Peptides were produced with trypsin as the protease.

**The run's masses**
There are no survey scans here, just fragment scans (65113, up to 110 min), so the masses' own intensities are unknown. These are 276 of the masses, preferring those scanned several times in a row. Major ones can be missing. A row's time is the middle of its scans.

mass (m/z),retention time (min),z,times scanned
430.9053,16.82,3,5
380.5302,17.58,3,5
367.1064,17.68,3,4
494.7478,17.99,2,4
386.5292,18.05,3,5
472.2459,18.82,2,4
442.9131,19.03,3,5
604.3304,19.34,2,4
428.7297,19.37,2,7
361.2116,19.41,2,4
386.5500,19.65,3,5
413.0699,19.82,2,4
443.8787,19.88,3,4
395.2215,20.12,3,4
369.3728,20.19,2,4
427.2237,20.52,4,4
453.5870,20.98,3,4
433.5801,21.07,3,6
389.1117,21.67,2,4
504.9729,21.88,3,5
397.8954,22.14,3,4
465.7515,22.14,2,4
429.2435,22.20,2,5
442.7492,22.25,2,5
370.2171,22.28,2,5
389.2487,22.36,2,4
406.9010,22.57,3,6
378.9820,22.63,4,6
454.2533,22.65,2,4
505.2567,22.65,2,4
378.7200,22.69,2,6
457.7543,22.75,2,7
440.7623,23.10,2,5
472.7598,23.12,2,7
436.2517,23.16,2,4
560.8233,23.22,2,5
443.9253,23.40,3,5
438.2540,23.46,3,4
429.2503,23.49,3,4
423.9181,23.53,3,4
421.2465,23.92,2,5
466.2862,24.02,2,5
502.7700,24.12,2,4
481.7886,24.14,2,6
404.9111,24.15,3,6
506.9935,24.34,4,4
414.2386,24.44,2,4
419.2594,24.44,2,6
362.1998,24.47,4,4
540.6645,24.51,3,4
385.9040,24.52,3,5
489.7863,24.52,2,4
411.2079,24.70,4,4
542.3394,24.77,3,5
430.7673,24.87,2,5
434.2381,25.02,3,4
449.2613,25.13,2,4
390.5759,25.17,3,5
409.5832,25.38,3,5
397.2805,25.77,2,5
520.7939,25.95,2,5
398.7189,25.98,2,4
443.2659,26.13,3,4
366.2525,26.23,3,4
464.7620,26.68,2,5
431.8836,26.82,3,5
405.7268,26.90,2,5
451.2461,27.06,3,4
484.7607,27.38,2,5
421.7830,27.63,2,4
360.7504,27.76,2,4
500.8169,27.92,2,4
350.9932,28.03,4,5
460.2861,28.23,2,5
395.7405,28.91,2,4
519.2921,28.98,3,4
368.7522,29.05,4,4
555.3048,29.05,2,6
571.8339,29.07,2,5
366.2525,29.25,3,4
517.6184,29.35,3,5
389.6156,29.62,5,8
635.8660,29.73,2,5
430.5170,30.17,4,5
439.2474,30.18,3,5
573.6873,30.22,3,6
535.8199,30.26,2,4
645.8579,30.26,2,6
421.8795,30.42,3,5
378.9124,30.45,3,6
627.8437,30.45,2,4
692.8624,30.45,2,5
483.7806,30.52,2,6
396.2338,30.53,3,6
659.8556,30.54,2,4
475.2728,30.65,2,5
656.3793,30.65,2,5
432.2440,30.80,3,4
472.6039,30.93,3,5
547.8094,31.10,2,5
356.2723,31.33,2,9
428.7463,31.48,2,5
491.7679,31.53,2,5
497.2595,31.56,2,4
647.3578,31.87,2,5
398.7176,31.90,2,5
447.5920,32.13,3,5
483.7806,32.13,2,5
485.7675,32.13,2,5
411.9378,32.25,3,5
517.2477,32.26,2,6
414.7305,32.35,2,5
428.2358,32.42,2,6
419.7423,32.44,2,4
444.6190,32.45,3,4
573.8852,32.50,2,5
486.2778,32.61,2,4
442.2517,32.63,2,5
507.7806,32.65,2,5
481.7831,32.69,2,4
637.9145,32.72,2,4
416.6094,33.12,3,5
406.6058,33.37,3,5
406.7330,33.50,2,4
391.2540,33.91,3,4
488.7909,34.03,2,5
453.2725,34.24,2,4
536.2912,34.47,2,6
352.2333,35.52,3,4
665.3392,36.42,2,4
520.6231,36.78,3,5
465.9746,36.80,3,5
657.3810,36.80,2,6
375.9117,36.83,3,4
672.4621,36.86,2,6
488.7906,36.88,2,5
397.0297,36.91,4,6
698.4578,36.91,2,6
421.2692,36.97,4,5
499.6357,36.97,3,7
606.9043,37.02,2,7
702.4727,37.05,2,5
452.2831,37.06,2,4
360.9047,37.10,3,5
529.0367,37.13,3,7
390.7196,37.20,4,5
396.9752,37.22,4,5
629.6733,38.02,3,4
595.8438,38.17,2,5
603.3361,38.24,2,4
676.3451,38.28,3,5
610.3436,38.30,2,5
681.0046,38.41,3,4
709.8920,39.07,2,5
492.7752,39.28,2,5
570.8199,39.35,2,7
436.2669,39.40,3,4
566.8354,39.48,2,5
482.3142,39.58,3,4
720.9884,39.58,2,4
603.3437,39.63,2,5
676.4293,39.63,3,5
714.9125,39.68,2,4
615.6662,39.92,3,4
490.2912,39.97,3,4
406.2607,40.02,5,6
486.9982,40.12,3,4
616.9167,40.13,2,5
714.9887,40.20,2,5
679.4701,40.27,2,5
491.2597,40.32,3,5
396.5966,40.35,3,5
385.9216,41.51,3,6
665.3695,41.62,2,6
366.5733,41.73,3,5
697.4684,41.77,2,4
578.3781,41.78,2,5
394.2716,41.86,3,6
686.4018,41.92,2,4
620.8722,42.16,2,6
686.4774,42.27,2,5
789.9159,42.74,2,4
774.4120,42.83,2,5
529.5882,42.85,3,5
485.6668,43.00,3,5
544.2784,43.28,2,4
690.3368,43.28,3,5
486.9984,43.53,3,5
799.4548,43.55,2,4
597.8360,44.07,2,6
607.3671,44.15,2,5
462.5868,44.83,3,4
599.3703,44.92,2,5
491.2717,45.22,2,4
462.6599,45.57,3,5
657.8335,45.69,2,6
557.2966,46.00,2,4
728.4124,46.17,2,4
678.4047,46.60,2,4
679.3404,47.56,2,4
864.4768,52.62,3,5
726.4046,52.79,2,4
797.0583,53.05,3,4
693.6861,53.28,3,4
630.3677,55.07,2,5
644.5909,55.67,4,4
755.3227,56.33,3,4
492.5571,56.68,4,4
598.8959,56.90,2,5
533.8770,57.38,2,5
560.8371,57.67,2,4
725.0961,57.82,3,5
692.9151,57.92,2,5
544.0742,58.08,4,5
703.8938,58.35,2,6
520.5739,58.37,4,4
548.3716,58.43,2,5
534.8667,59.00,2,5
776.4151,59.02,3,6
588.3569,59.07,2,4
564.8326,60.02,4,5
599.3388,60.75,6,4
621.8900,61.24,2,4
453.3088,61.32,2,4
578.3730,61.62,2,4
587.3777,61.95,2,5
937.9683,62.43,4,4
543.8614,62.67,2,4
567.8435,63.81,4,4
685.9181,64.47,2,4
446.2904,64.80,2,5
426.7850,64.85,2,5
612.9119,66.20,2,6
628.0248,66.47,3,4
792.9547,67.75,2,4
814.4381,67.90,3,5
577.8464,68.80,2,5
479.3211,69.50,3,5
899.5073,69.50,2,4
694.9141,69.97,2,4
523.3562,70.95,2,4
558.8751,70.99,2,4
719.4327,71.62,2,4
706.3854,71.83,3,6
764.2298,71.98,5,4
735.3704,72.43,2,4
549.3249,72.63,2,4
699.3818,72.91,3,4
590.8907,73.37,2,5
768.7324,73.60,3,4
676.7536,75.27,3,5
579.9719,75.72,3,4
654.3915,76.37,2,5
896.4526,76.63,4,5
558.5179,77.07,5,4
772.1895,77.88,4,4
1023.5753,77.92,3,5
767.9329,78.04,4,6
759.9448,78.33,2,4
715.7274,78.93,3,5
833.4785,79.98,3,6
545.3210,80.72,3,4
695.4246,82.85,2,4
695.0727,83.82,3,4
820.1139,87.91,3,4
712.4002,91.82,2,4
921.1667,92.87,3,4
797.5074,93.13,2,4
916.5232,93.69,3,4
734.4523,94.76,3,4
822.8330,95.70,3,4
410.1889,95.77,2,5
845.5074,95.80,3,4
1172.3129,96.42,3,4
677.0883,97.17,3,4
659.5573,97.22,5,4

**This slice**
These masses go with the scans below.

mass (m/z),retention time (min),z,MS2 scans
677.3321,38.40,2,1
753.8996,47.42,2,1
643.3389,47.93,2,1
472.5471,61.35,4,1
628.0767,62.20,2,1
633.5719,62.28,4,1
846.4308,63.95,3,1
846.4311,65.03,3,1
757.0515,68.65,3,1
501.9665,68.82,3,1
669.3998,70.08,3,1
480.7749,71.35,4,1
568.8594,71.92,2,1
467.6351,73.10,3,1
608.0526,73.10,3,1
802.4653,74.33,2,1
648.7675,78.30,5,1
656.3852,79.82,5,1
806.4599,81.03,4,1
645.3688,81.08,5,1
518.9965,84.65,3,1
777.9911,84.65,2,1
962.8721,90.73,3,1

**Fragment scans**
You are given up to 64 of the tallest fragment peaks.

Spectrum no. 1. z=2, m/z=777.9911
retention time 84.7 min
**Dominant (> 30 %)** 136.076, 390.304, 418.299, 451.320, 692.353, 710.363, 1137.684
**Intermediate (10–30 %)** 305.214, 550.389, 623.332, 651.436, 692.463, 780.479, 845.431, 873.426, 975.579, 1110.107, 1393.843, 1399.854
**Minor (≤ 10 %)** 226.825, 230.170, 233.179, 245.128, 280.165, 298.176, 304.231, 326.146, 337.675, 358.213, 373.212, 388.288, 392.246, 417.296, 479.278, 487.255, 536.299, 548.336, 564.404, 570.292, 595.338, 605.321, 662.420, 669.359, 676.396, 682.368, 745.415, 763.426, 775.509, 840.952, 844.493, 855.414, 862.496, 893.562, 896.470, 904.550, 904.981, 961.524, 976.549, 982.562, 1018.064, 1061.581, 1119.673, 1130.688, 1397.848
What it could be:
1. (+304.21)-IPFIETVK(+304.21): 99%
Fragment annotation: 418.299 b(1); 1137.684 y(7); 451.320 y(1); 390.304 a(1); 305.214 tag ion; 651.436 y(3); 780.479 y(4); 550.389 y(2); 893.562 y(5); 662.420 b(3); 245.128 PF internal; 487.255 PFIE internal; 1119.673 y(7)-H2O; 904.550 b(5); 775.509 b(4); 358.213 PFI internal

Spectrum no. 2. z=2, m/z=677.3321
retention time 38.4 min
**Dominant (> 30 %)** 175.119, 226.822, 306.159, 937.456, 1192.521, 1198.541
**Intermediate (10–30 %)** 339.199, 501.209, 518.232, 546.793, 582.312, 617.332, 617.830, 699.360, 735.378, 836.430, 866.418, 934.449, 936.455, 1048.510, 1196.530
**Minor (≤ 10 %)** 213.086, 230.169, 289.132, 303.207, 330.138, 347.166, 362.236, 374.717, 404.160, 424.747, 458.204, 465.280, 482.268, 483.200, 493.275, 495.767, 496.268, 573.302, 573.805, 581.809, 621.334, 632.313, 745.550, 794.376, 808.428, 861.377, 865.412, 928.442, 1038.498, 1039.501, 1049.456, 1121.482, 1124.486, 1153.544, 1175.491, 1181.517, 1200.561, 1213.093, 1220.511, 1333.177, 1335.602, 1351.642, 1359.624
What it could be:
1. (+304.21)-GMQNTPDMR: 99%
Fragment annotation: 306.159 y(2); 175.119 y(1); 1048.510 b(7); 518.232 y(4); 836.430 b(5); 735.378 b(4); 501.209 y(4)-NH3; 621.334 b(3); 493.275 b(2); 289.132 y(2)-NH3; 808.428 a(5); 362.236 b(1); 404.160 y(3)-NH3; 465.280 a(2); 861.377 y(7)
Likely co-fragmented peptide: (+304.21)-RTDAQNTAAYIGNGDR (3+, m/z 676.35): 347.166 y(3); 794.376 y(7); 865.412 y(8); 936.455 y(9)

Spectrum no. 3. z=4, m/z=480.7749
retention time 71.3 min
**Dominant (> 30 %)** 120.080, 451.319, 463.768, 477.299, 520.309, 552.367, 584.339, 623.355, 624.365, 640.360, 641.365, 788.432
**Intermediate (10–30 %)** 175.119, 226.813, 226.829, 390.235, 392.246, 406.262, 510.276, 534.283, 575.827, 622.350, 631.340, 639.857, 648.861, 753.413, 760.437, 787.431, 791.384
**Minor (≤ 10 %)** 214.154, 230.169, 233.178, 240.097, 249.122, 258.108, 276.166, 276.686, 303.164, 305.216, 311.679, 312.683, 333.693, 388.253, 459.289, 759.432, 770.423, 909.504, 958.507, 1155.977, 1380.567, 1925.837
What it could be:
1. (+304.21)-TAFEQLFIRPHTR: 99%
Fragment annotation: 120.080 imm. F; 477.299 b(2); 520.309 y(8)++; 463.768 y(7)++; 584.339 y(9)++; 624.365 b(3); 648.861 y(10)++; 575.827 y(9)-NH3++; 510.276 y(4); 406.262 b(1); 639.857 y(10)-H2O++; 753.413 b(4); 390.235 y(6)++; 175.119 y(1); 909.504 y(7)-NH3; 459.289 b(2)-H2O; 258.108 EQ internal; 305.216 tag ion; 333.693 y(5)++; 276.166 y(2); 240.097 EQ-H2O internal

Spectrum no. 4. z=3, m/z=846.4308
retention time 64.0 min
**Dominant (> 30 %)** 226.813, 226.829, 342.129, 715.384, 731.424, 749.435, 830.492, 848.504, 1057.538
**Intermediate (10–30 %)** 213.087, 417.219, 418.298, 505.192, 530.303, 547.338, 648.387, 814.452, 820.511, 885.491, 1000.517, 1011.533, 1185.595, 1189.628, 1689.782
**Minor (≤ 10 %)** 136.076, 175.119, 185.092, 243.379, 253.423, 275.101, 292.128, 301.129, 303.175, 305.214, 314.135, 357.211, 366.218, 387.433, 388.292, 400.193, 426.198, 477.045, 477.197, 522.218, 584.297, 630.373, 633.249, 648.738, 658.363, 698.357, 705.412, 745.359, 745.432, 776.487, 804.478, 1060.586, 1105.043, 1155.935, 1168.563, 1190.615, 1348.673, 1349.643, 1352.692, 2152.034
What it could be:
1. (+304.21)-LETTVPDEYQGS(+27.99)AVGQINQR: 90%
Fragment annotation: 848.504 b(5); 715.384 y(6); 749.435 b(4); 1057.538 y(10); 342.129 PDE internal; 830.492 b(5)-H2O; 731.424 b(4)-H2O; 213.087 PD internal; 814.452 y(7); 1185.595 y(11); 418.298 b(1); 417.219 y(3); 648.387 b(3); 547.338 b(2); 820.511 a(5); 1689.782 y(15); 1189.628 b(8); 1000.517 y(9); 530.303 y(4); 505.192 PDEY internal; 885.491 y(8); 136.076 imm. Y; 1352.692 b(9); 633.249 PDEYQ internal; 658.363 y(5); 1060.586 b(7); 175.119 y(1); 584.297 y(11)-H2O++; 305.214 tag ion; 630.373 b(3)-H2O; 292.128 YQ internal; 185.092 PD-CO internal; 303.175 y(2); 1168.563 y(11)-NH3; 400.193 y(3)-NH3; 698.357 y(6)-NH3

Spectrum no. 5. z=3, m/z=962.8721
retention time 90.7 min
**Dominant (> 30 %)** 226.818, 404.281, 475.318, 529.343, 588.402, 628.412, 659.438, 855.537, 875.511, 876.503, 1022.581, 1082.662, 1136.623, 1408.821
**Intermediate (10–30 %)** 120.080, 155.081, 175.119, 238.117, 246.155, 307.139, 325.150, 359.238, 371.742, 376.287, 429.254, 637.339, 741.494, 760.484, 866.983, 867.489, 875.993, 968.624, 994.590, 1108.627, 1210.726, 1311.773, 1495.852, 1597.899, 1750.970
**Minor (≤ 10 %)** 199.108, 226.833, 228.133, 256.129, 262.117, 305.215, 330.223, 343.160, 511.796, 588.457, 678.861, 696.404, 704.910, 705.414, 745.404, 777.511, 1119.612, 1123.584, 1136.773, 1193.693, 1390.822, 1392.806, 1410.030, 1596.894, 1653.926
What it could be:
1. (+304.21)-VALATDFNPGTSPTQNLNLVGLLAR: 99%
Fragment annotation: 1408.821 y(13); 875.511 b(6); 1136.623 b(8); 588.402 b(3); 529.343 y(5); 659.438 b(4); 404.281 b(1); 1022.581 b(7); 1082.662 y(10); 855.537 y(8); 475.318 b(2); 628.412 y(6); 1495.852 y(14); 875.993 y(17)++; 968.624 y(9); 359.238 y(3); 238.117 PGT-H2O internal; 1750.970 y(17); 760.484 b(5); 120.080 imm. F; 1210.726 y(11); 741.494 y(7); 1311.773 y(12); 246.155 y(2); 1108.627 a(8); 155.081 PG internal; 867.489 y(17)-H2O++ isotope; 994.590 a(7); 376.287 a(1); 1597.899 y(15) isotope; 175.119 y(1); 866.983 y(17)-H2O++; 228.133 NL internal; 705.414 y(13)++ isotope; 1193.693 y(11)-NH3; 256.129 PGT internal; 696.404 y(13)-NH3++; 1653.926 y(16); 704.910 y(13)++; 262.117 FN internal; 343.160 PGTS internal; 1596.894 y(15); 199.108 PT internal; 305.215 tag ion; 1390.822 y(13)-H2O

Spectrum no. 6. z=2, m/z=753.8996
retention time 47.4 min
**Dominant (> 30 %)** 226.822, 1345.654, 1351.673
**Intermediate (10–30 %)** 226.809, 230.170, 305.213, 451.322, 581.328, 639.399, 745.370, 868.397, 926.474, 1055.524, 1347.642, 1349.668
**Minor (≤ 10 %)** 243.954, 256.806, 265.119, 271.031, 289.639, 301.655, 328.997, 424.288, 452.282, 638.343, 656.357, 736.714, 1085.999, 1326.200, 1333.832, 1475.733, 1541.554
What it could be:
1. (+304.21)-FEGN(+0.98)DTSK(+304.21): 90%
Fragment annotation: 639.399 y(3); 451.322 y(1); 926.474 y(6); 868.397 b(5); 581.328 b(2); 305.213 tag ion; 1055.524 y(7); 424.288 a(1); 452.282 b(1); 638.343 b(3)

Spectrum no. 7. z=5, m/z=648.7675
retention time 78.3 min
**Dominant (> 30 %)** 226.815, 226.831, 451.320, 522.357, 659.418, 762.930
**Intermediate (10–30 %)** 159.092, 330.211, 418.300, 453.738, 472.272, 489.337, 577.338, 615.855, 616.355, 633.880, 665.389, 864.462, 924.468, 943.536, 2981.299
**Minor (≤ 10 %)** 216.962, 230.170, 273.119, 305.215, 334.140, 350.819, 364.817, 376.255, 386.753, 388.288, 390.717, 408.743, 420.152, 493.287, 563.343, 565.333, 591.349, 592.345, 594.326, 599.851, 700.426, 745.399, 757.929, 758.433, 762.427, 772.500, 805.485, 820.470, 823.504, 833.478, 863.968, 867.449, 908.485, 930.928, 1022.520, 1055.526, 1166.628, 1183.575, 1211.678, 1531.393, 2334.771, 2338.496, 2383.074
What it could be:
1. (+304.21)-IM(+15.99)IHQPLLSGGGLSGQVTDIEIHAK(+304.21) via the M+1 peak: 98%
Fragment annotation: 522.357 y(2); 451.320 y(1); 762.930 b(12)++; 659.418 y(3); 577.338 b(7)++; 616.355 y(8)++ isotope; 665.389 y(9)++; 615.855 y(8)++; 633.880 b(8)++; 330.211 y(3)++; 472.272 b(5)++; 418.300 b(1); 943.536 b(5); 273.119 SGQ internal; 565.333 b(2); 772.500 y(4); 305.215 tag ion; 758.433 y(11)++ isotope; 757.929 y(11)++; 386.753 y(4)++

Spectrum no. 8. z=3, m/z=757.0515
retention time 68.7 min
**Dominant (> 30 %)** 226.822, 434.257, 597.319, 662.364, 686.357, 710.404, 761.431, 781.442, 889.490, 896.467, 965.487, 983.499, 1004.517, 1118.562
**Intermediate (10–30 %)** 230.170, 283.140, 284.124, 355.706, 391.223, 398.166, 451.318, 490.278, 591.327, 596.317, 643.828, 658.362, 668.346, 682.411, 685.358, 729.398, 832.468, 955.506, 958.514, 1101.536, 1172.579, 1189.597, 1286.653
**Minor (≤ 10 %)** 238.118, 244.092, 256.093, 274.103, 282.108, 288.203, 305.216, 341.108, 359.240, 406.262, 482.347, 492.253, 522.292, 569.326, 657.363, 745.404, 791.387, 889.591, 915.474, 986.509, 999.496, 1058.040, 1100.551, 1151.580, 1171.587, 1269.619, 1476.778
What it could be:
1. (+304.21)-EYLADSPANN(+0.98)GAVATMAIR: 99%
Fragment annotation: 710.404 b(3); 896.467 b(5); 983.499 b(6); 597.319 b(2); 662.364 y(6); 1004.517 y(10); 889.490 y(9); 1118.562 y(11); 761.431 y(7); 781.442 b(4); 434.257 b(1); 965.487 b(6)-H2O; 832.468 y(8); 1189.597 y(12); 591.327 y(5); 1286.653 y(13); 1101.536 y(11)-NH3; 283.140 PAN internal; 955.506 a(6); 643.828 y(13)++; 490.278 y(4); 398.166 PANN(+0.98) internal; 1172.579 y(12)-NH3; 682.411 a(3); 256.093 ADS-H2O internal; 1100.551 y(11)-H2O; 986.509 y(10)-H2O; 1151.580 b(8); 569.326 a(2); 406.262 a(1); 274.103 ADS internal; 244.092 N(+0.98)GA internal; 305.216 tag ion; 1269.619 y(13)-NH3; 288.203 y(2); 359.240 y(3); 1171.587 y(12)-H2O

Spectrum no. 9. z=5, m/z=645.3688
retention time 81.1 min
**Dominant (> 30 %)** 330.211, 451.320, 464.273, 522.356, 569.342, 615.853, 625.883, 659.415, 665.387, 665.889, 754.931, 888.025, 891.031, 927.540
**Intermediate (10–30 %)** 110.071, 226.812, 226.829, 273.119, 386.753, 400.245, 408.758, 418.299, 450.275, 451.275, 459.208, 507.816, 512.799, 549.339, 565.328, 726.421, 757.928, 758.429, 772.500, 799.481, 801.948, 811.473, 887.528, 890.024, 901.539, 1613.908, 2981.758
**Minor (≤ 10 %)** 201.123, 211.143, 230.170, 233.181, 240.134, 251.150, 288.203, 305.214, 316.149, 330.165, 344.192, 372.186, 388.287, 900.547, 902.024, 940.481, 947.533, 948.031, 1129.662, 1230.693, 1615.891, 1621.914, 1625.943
What it could be:
1. (+304.21)-IMIHQPLLSGGGLSGQVTDIEIHAK(+304.21): 99%
Fragment annotation: 754.931 b(12)++; 615.853 y(8)++; 522.356 y(2); 659.415 y(3); 464.273 b(5)++; 451.320 y(1); 569.342 b(7)++; 625.883 b(8)++; 665.889 y(9)++ isotope; 330.211 y(3)++; 665.387 y(9)++; 927.540 b(5); 799.481 b(4); 110.071 imm. H; 507.816 y(6)++; 811.473 b(13)++; 772.500 y(4); 459.208 TDIE internal; 565.328 y(7)++; 400.245 b(4)++; 901.539 y(5); 758.429 y(11)++ isotope; 726.421 b(11)++; 273.119 SGQ internal; 549.339 b(2); 512.799 b(6)++; 386.753 y(4)++; 757.928 y(11)++; 451.275 y(5)++; 418.299 b(1); 948.031 b(16)++ isotope; 330.165 TDI internal; 947.533 b(16)++; 305.214 tag ion; 211.143 PL internal; 372.186 SGQV internal; 316.149 VTD internal; 201.123 LS internal; 251.150 IH internal; 1230.693 y(8); 1129.662 y(7)

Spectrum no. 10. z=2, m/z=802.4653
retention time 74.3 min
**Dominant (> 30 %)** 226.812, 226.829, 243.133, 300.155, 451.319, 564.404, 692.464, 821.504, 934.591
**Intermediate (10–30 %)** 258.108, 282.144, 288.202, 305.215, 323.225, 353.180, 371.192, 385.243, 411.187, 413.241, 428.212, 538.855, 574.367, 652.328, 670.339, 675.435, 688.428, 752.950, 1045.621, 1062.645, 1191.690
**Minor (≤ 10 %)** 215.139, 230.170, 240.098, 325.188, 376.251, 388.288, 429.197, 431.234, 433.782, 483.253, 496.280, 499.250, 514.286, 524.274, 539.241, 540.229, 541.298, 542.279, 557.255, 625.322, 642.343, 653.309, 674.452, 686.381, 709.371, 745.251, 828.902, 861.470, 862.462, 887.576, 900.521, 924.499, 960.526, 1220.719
What it could be:
1. LEGLEQIEQLK(+304.21): 99%
Fragment annotation: 821.504 y(4); 451.319 y(1); 564.404 y(2); 300.155 b(3); 692.464 y(3); 934.591 y(5); 243.133 b(2); 385.243 a(4); 371.192 LEQ internal; 675.435 y(3)-NH3; 670.339 b(6); 1062.645 y(6); 1191.690 y(7); 305.215 tag ion; 258.108 EQ internal; 1045.621 y(6)-NH3; 413.241 b(4); 428.212 GLEQ internal; 282.144 b(3)-H2O; 652.328 b(6)-H2O; 353.180 LEQ-H2O internal; 674.452 y(3)-H2O; 542.279 b(5); 524.274 b(5)-H2O; 429.197 EGLE internal; 514.286 a(5); 642.343 a(6); 240.098 EQ-H2O internal; 215.139 a(2); 653.309 b(6)-NH3; 499.250 QIEQ internal

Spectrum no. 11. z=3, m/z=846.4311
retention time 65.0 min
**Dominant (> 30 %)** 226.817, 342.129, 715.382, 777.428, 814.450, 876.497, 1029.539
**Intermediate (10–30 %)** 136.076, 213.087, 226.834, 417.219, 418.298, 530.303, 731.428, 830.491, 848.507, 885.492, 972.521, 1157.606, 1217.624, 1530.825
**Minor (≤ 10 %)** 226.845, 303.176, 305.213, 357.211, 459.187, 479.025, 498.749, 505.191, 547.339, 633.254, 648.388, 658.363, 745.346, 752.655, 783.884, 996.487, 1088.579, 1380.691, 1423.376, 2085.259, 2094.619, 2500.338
Same precursor as scan 4. A modification may sit on another residue here, which would move the fragments between the two sites. The peaks in common include scan 4's b(3), y(2), y(3), y(4), y(5), y(6), y(7) and y(8).
What it could be:
1. (+304.21)-LETT(+27.99)VPDEYQGSAVGQINQR: 70%
2. another sequence or form: 30%
Fragment annotation: 876.497 b(5); 715.382 y(6); 1029.539 y(10); 777.428 b(4); 814.450 y(7); 342.129 PDE internal; 136.076 imm. Y; 213.087 PD internal; 1217.624 b(8); 417.219 y(3); 885.492 y(8); 530.303 y(4); 1157.606 y(11); 848.507 a(5); 972.521 y(9); 418.298 b(1); 1088.579 b(7); 633.254 PDEYQ internal; 547.339 b(2); 505.191 PDEY internal; 648.388 b(3); 658.363 y(5); 303.176 y(2); 1380.691 b(9); 305.213 tag ion

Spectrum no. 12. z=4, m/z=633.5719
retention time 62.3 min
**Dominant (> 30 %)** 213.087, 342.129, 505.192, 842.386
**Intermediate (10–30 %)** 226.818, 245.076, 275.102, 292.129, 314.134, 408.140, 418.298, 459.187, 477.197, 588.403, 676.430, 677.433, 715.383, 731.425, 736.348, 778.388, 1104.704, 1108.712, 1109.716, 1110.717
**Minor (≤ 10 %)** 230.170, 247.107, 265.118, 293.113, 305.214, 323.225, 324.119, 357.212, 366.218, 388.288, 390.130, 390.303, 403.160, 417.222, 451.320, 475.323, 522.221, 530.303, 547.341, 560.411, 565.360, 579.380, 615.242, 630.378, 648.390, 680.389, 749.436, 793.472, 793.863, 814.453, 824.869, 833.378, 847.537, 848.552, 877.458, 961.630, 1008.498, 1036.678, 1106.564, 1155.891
Against scan 4, the neutral mass is about 6.01 Da lighter. Recurring here: that scan's b(1), b(2), b(3), b(4), y(3), y(4), y(6) and y(7).
What it could be:
1. (+304.21)-LETTVPDEYQGSAVGQINQR and a sodium ion in place of a proton (+21.982 Da), position not fixed by the fragments: 90%
Fragment annotation: 842.386 y(15)++; 418.298 b(1); 715.383 y(6); 731.425 b(4)-H2O; 736.348 y(13)++; 749.436 b(4); 547.341 b(2); 530.303 y(4); 648.390 b(3); 793.863 y(14)++; 305.214 tag ion; 417.222 y(3); 630.378 b(3)-H2O; 833.378 y(15)-H2O++; 390.303 a(1); 814.453 y(7)

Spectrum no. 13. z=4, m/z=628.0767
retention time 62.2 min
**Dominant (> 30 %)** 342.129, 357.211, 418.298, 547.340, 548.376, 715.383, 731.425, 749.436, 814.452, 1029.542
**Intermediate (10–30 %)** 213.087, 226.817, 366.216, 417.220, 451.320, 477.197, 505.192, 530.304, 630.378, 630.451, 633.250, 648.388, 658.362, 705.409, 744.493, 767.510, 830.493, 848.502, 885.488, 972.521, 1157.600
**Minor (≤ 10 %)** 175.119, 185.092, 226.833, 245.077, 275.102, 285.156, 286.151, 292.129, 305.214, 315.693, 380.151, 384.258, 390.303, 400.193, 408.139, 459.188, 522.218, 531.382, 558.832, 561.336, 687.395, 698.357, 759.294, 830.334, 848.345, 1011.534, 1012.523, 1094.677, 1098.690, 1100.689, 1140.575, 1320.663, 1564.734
Compared with scan 12, the neutral mass is about 21.98 Da lighter. Shared peaks include that scan's b(1), b(2), b(3), b(4), y(3), y(4), y(6) and y(7).
What it could be:
1. (+304.21)-LETTVPDEYQGSAVGQINQR: 99%
Fragment annotation: 715.383 y(6); 731.425 b(4)-H2O; 749.436 b(4); 342.129 PDE internal; 1029.542 y(10); 547.340 b(2); 418.298 b(1); 814.452 y(7); 417.220 y(3); 648.388 b(3); 530.304 y(4); 848.502 b(5); 213.087 PD internal; 630.378 b(3)-H2O; 1157.600 y(11); 885.488 y(8); 505.192 PDEY internal; 658.362 y(5); 830.493 b(5)-H2O; 633.250 PDEYQ internal; 972.521 y(9); 698.357 y(6)-NH3; 185.092 PD-CO internal; 400.193 y(3)-NH3; 175.119 y(1); 1320.663 y(12); 1140.575 y(11)-NH3; 305.214 tag ion; 390.303 a(1); 292.129 YQ internal; 245.077 DE internal; 1012.523 y(10)-NH3; 408.139 DEY internal; 1011.534 y(10)-H2O; 286.151 y(2)-NH3; 1564.734 y(14); 285.156 VGQ internal

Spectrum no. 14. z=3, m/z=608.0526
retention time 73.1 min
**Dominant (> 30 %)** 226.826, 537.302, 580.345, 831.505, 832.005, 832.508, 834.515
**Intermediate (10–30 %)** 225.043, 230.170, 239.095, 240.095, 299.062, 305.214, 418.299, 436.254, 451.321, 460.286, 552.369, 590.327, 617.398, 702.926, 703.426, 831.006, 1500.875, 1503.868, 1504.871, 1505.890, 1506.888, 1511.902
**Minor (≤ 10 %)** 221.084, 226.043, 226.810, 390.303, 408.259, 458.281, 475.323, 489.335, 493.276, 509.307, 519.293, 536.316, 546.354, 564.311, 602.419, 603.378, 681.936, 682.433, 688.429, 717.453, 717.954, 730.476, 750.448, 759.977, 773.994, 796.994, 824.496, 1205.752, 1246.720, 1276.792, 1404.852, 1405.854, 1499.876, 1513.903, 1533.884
What it could be:
1. (+304.21)-LGAAAIK(+304.21)EAITR: 90%
Fragment annotation: 305.214 tag ion; 703.426 y(11)++ isotope; 418.299 b(1); 617.398 b(4); 702.926 y(11)++; 460.286 y(4); 682.433 b(8)++ isotope; 688.429 b(5); 717.954 b(9)++ isotope; 681.936 b(8)++; 546.354 b(3); 1405.854 y(11) isotope; 390.303 a(1); 603.378 y(8)++; 717.453 b(9)++; 1205.752 y(8); 1404.852 y(11); 773.994 b(10)++; 475.323 b(2); 1276.792 y(9)

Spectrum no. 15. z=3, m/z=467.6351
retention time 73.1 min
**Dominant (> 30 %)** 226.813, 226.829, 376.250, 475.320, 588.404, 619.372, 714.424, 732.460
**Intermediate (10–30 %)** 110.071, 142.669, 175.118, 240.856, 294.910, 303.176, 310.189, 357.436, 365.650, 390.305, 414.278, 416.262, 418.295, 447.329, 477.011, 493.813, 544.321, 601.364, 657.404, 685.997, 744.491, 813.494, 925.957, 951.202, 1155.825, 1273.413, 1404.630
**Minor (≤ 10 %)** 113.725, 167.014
What it could be:
1. (+304.21)-AVLVGIQLQR: 99%
Fragment annotation: 714.424 y(6); 475.320 b(2); 588.404 b(3); 376.250 b(1); 544.321 y(4); 416.262 y(3); 813.494 y(7); 744.491 b(5); 657.404 y(5); 175.118 y(1); 447.329 a(2); 303.176 y(2)

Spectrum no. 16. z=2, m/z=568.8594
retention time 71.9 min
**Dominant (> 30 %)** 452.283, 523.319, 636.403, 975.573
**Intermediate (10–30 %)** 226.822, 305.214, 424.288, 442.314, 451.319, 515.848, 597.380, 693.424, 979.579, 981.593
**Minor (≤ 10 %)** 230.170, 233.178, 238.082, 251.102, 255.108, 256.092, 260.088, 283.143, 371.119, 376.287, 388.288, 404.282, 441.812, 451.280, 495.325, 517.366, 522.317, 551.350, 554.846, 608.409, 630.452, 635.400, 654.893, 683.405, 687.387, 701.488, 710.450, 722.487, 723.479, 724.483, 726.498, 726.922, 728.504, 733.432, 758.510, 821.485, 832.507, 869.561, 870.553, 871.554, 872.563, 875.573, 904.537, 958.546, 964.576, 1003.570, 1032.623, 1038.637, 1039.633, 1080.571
What it could be:
1. (+304.21)-VIIAGFGR: 70%
2. another sequence or form: 30%
Fragment annotation: 305.214 tag ion; 733.432 y(7); 404.282 b(1); 517.366 b(2); 758.510 b(5); 630.452 b(3); 701.488 b(4); 376.287 a(1)
Likely co-fragmented peptide: (+304.21)-FAIGQSGDYFK(+304.21)K(+304.21) (4+, m/z 569.08): 451.319 y(1); 523.319 b(2); 636.403 b(3); 693.424 b(4); 821.485 b(5); 1080.571 b(8)

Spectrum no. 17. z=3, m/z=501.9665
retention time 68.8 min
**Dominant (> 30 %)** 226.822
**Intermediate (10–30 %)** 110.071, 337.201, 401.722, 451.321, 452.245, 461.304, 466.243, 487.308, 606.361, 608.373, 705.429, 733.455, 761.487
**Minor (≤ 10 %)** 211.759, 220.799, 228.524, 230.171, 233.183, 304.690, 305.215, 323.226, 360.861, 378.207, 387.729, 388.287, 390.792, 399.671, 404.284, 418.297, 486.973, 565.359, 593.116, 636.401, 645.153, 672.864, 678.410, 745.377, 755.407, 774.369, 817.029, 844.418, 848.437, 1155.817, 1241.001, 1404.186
What it could be:
1. (+304.21)-GVFM(+15.99)LANK(+304.21): 90%
Fragment annotation: 608.373 b(3); 461.304 b(2); 451.321 y(1); 565.359 y(2); 305.215 tag ion; 755.407 b(4); 636.401 y(3)

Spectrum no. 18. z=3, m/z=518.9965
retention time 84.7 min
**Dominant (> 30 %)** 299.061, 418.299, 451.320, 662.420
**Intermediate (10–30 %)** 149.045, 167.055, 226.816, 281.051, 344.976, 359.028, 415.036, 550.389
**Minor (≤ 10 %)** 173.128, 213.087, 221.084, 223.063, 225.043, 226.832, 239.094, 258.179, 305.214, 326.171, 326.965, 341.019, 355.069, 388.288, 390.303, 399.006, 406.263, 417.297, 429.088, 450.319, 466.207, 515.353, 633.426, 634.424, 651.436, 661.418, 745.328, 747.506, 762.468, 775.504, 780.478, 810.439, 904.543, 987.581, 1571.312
The same neutral mass as scan 1, at another charge and at about the same time. Recurring here: that scan's b(1), b(3), b(4), b(5), y(1), y(2), y(3) and y(4).
What it could be:
1. (+304.21)-IPFIETVK(+304.21): 99%
Fragment annotation: 662.420 b(3); 418.299 b(1); 451.320 y(1); 550.389 y(2); 651.436 y(3); 775.504 b(4); 634.424 a(3); 780.478 y(4); 390.303 a(1); 305.214 tag ion; 762.468 y(4)-H2O; 904.543 b(5); 515.353 b(2); 987.581 b(6)-H2O; 747.506 a(4); 633.426 y(3)-H2O

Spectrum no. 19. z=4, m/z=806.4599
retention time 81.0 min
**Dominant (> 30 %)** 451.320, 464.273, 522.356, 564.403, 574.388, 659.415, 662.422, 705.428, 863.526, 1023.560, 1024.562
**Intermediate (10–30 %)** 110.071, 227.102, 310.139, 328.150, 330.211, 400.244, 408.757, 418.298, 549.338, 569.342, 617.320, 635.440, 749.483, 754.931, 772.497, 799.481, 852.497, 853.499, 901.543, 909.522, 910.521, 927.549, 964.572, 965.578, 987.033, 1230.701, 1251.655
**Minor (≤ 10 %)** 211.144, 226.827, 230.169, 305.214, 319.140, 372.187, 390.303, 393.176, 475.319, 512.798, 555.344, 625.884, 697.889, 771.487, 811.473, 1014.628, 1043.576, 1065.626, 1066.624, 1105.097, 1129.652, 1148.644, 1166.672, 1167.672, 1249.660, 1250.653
Same neutral mass as scan 9, at another charge and at about the same time. Shared peaks include that scan's y(1), y(2), y(3), y(3)++, y(4), y(5), y(7) and y(8).
What it could be:
1. (+304.21)-IMIHQPLLSGGGLSGQVTDIEIHAK(+304.21): 99%
Fragment annotation: 451.320 y(1); 464.273 b(5)++; 662.422 b(3); 659.415 y(3); 522.356 y(2); 418.298 b(1); 799.481 b(4); 400.244 b(4)++; 569.342 b(7)++; 549.338 b(2); 110.071 imm. H; 910.521 b(5)-NH3; 330.211 y(3)++; 772.497 y(4); 1230.701 y(8); 909.522 b(5)-H2O; 901.543 y(5); 987.033 y(17)++; 754.931 b(12)++; 512.798 b(6)++; 305.214 tag ion; 1129.652 y(7); 811.473 b(13)++; 211.144 PL internal; 1014.628 y(6); 625.884 b(8)++; 771.487 a(4); 1148.644 y(20)++; 390.303 a(1); 372.187 SGQV internal; 1043.576 y(18)++; 1105.097 b(19)++
Likely co-fragmented peptide: (+304.21)-IGVMFGNPETTTGGNALK(+304.21) (3+, m/z 805.78): 475.319 b(2); 564.403 y(2); 574.388 b(3); 635.440 y(3); 705.428 b(4); 749.483 y(4); 852.497 b(5); 863.526 y(6); 964.572 y(7); 1023.560 b(7); 1065.626 y(8); 1166.672 y(9); 1249.660 b(9)

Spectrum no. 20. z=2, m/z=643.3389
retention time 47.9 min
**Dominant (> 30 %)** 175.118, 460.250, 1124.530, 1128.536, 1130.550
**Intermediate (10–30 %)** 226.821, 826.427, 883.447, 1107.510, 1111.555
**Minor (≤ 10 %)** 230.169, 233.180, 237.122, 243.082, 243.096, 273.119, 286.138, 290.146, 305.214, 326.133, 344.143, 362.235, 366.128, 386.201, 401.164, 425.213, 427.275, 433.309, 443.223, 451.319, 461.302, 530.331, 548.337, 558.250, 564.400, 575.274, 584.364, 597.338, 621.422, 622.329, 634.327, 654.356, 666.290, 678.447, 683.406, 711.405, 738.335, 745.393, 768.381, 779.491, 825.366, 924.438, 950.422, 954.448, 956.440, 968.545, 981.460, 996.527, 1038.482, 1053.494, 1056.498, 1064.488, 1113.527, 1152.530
What it could be:
1. (+304.21)-GVSYDGLDR: 99%
Fragment annotation: 460.250 y(4); 175.118 y(1); 826.427 b(5); 883.447 b(6); 1111.555 b(8); 548.337 b(3); 273.119 y(2)-NH3; 461.302 b(2); 362.235 b(1); 825.366 y(7); 711.405 b(4); 575.274 y(5); 443.223 y(4)-NH3; 634.327 parent-H2O++; 305.214 tag ion; 996.527 b(7); 558.250 y(5)-NH3; 433.309 a(2); 924.438 y(8); 366.128 SYD internal; 290.146 y(2); 386.201 y(3)-NH3; 738.335 y(6); 530.331 b(3)-H2O; 401.164 DGLD internal; 286.138 DGL internal; 683.406 a(4)

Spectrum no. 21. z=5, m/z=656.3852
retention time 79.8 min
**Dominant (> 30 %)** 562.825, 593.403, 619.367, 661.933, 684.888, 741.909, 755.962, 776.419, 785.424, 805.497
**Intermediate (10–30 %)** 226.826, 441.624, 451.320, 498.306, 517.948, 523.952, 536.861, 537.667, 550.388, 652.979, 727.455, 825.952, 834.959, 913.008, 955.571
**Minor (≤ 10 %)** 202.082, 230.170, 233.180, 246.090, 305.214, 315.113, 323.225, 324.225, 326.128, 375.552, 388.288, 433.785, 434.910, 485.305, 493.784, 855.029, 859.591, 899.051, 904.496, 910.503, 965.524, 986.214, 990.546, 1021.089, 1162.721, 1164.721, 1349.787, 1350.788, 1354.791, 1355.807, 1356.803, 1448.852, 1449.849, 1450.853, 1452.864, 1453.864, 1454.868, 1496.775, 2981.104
What it could be:
1. (+304.21)-EK(+304.21)EEIMNSVVGMHLGRPVLVK(+304.21): 99%
Fragment annotation: 619.367 b(5)++; 755.962 y(11)++; 562.825 b(4)++; 805.497 y(12)++; 785.424 b(8)++; 684.888 b(6)++; 741.909 b(7)++; 776.419 b(8)-H2O++; 661.933 y(9)++; 593.403 y(8)++; 451.320 y(1); 536.861 y(7)++; 441.624 y(9)+++; 825.952 b(9)-H2O++; 834.959 b(9)++; 727.455 y(10)++; 955.571 y(15)++; 913.008 b(11)++; 498.306 b(3)++; 652.979 parent-NH3^5; 550.388 y(2); 855.029 y(13)++; 859.591 y(5); 485.305 y(10)+++; 1021.089 y(16)++; 433.785 b(2)++; 326.128 GMH internal; 246.090 MN internal; 305.214 tag ion; 904.496 b(11)-NH3++; 202.082 NS internal

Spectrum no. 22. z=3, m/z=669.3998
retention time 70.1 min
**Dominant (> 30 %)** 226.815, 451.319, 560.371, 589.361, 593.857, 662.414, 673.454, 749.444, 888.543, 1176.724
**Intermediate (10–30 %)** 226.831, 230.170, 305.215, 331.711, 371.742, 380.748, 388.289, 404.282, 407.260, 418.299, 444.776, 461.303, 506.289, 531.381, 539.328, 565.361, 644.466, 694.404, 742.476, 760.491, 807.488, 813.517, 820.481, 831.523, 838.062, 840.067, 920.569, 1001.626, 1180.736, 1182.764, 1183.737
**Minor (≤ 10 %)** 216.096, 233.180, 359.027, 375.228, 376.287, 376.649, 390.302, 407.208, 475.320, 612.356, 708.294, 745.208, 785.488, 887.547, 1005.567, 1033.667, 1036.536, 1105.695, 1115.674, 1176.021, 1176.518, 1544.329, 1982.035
What it could be:
1. (+304.21)-VGVLSAGINAASPNK(+304.21): 99%
Fragment annotation: 662.414 y(3); 888.543 b(7); 451.319 y(1); 749.444 y(4); 673.454 b(4); 560.371 b(3); 331.711 y(3)++; 565.361 y(2); 404.282 b(1); 760.491 b(5); 305.215 tag ion; 831.523 b(6); 820.481 y(5); 742.476 b(5)-H2O; 813.517 b(6)-H2O; 461.303 b(2); 1001.626 b(8); 375.228 y(4)++; 1115.674 b(9); 376.287 a(1); 1005.567 y(7); 216.096 SAG internal

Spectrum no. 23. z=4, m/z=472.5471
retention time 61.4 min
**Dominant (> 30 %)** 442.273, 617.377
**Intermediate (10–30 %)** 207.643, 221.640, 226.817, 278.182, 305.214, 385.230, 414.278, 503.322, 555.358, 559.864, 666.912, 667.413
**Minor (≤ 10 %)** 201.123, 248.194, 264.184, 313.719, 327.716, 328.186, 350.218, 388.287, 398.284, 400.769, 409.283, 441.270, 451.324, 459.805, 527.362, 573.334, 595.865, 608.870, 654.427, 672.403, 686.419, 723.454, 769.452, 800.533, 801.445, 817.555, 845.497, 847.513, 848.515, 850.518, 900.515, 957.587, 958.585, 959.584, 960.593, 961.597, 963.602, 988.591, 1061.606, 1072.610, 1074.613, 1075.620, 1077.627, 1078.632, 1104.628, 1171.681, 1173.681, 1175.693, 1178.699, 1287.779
What it could be:
1. (+304.21)-HLVDLSTPLRK(+304.21): 99%
Fragment annotation: 442.273 b(1); 617.377 y(8)++; 414.278 a(1); 221.640 b(1)++; 385.230 b(4)++; 559.864 y(7)++; 667.413 y(9)++ isotope; 666.912 y(9)++; 555.358 b(2); 278.182 b(2)++; 305.214 tag ion; 503.322 y(6)++; 400.769 y(4)-NH3++; 451.324 y(1); 409.283 y(4)++; 723.454 y(10)++; 800.533 y(4)-NH3; 327.716 b(3)++; 441.270 LVDL internal; 459.805 y(5)++; 769.452 b(4); 201.123 LS internal; 328.186 LVD internal; 654.427 b(3); 527.362 a(2); 608.870 y(8)-NH3++; 817.555 y(4)

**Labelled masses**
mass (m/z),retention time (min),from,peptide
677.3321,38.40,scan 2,(+304.21)-GMQNTPDMR
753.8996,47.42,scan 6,(+304.21)-FEGN(+0.98)DTSK(+304.21)
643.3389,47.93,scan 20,(+304.21)-GVSYDGLDR
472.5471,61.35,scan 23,(+304.21)-HLVDLSTPLRK(+304.21)
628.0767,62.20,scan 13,(+304.21)-LETTVPDEYQGSAVGQINQR
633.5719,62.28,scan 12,"(+304.21)-LETTVPDEYQGSAVGQINQR, carrying a sodium ion in place of a proton (+21.982 Da) at an undetermined site"
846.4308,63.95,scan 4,(+304.21)-LETTVPDEYQGS(+27.99)AVGQINQR
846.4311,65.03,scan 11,(+304.21)-LETT(+27.99)VPDEYQGSAVGQINQR (uncertain)
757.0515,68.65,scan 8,(+304.21)-EYLADSPANN(+0.98)GAVATMAIR
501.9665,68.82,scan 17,(+304.21)-GVFM(+15.99)LANK(+304.21)
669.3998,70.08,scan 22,(+304.21)-VGVLSAGINAASPNK(+304.21)
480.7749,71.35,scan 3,(+304.21)-TAFEQLFIRPHTR
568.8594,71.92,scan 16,(+304.21)-VIIAGFGR (uncertain)
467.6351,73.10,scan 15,(+304.21)-AVLVGIQLQR
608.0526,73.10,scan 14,(+304.21)-LGAAAIK(+304.21)EAITR
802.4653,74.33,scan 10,LEGLEQIEQLK(+304.21)
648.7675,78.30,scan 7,(+304.21)-IM(+15.99)IHQPLLSGGGLSGQVTDIEIHAK(+304.21) via the M+1 peak
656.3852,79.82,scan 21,(+304.21)-EK(+304.21)EEIMNSVVGMHLGRPVLVK(+304.21)
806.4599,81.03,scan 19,(+304.21)-IMIHQPLLSGGGLSGQVTDIEIHAK(+304.21)
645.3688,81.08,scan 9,(+304.21)-IMIHQPLLSGGGLSGQVTDIEIHAK(+304.21)
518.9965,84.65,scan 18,(+304.21)-IPFIETVK(+304.21)
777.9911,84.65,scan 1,(+304.21)-IPFIETVK(+304.21)
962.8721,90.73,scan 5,(+304.21)-VALATDFNPGTSPTQNLNLVGLLAR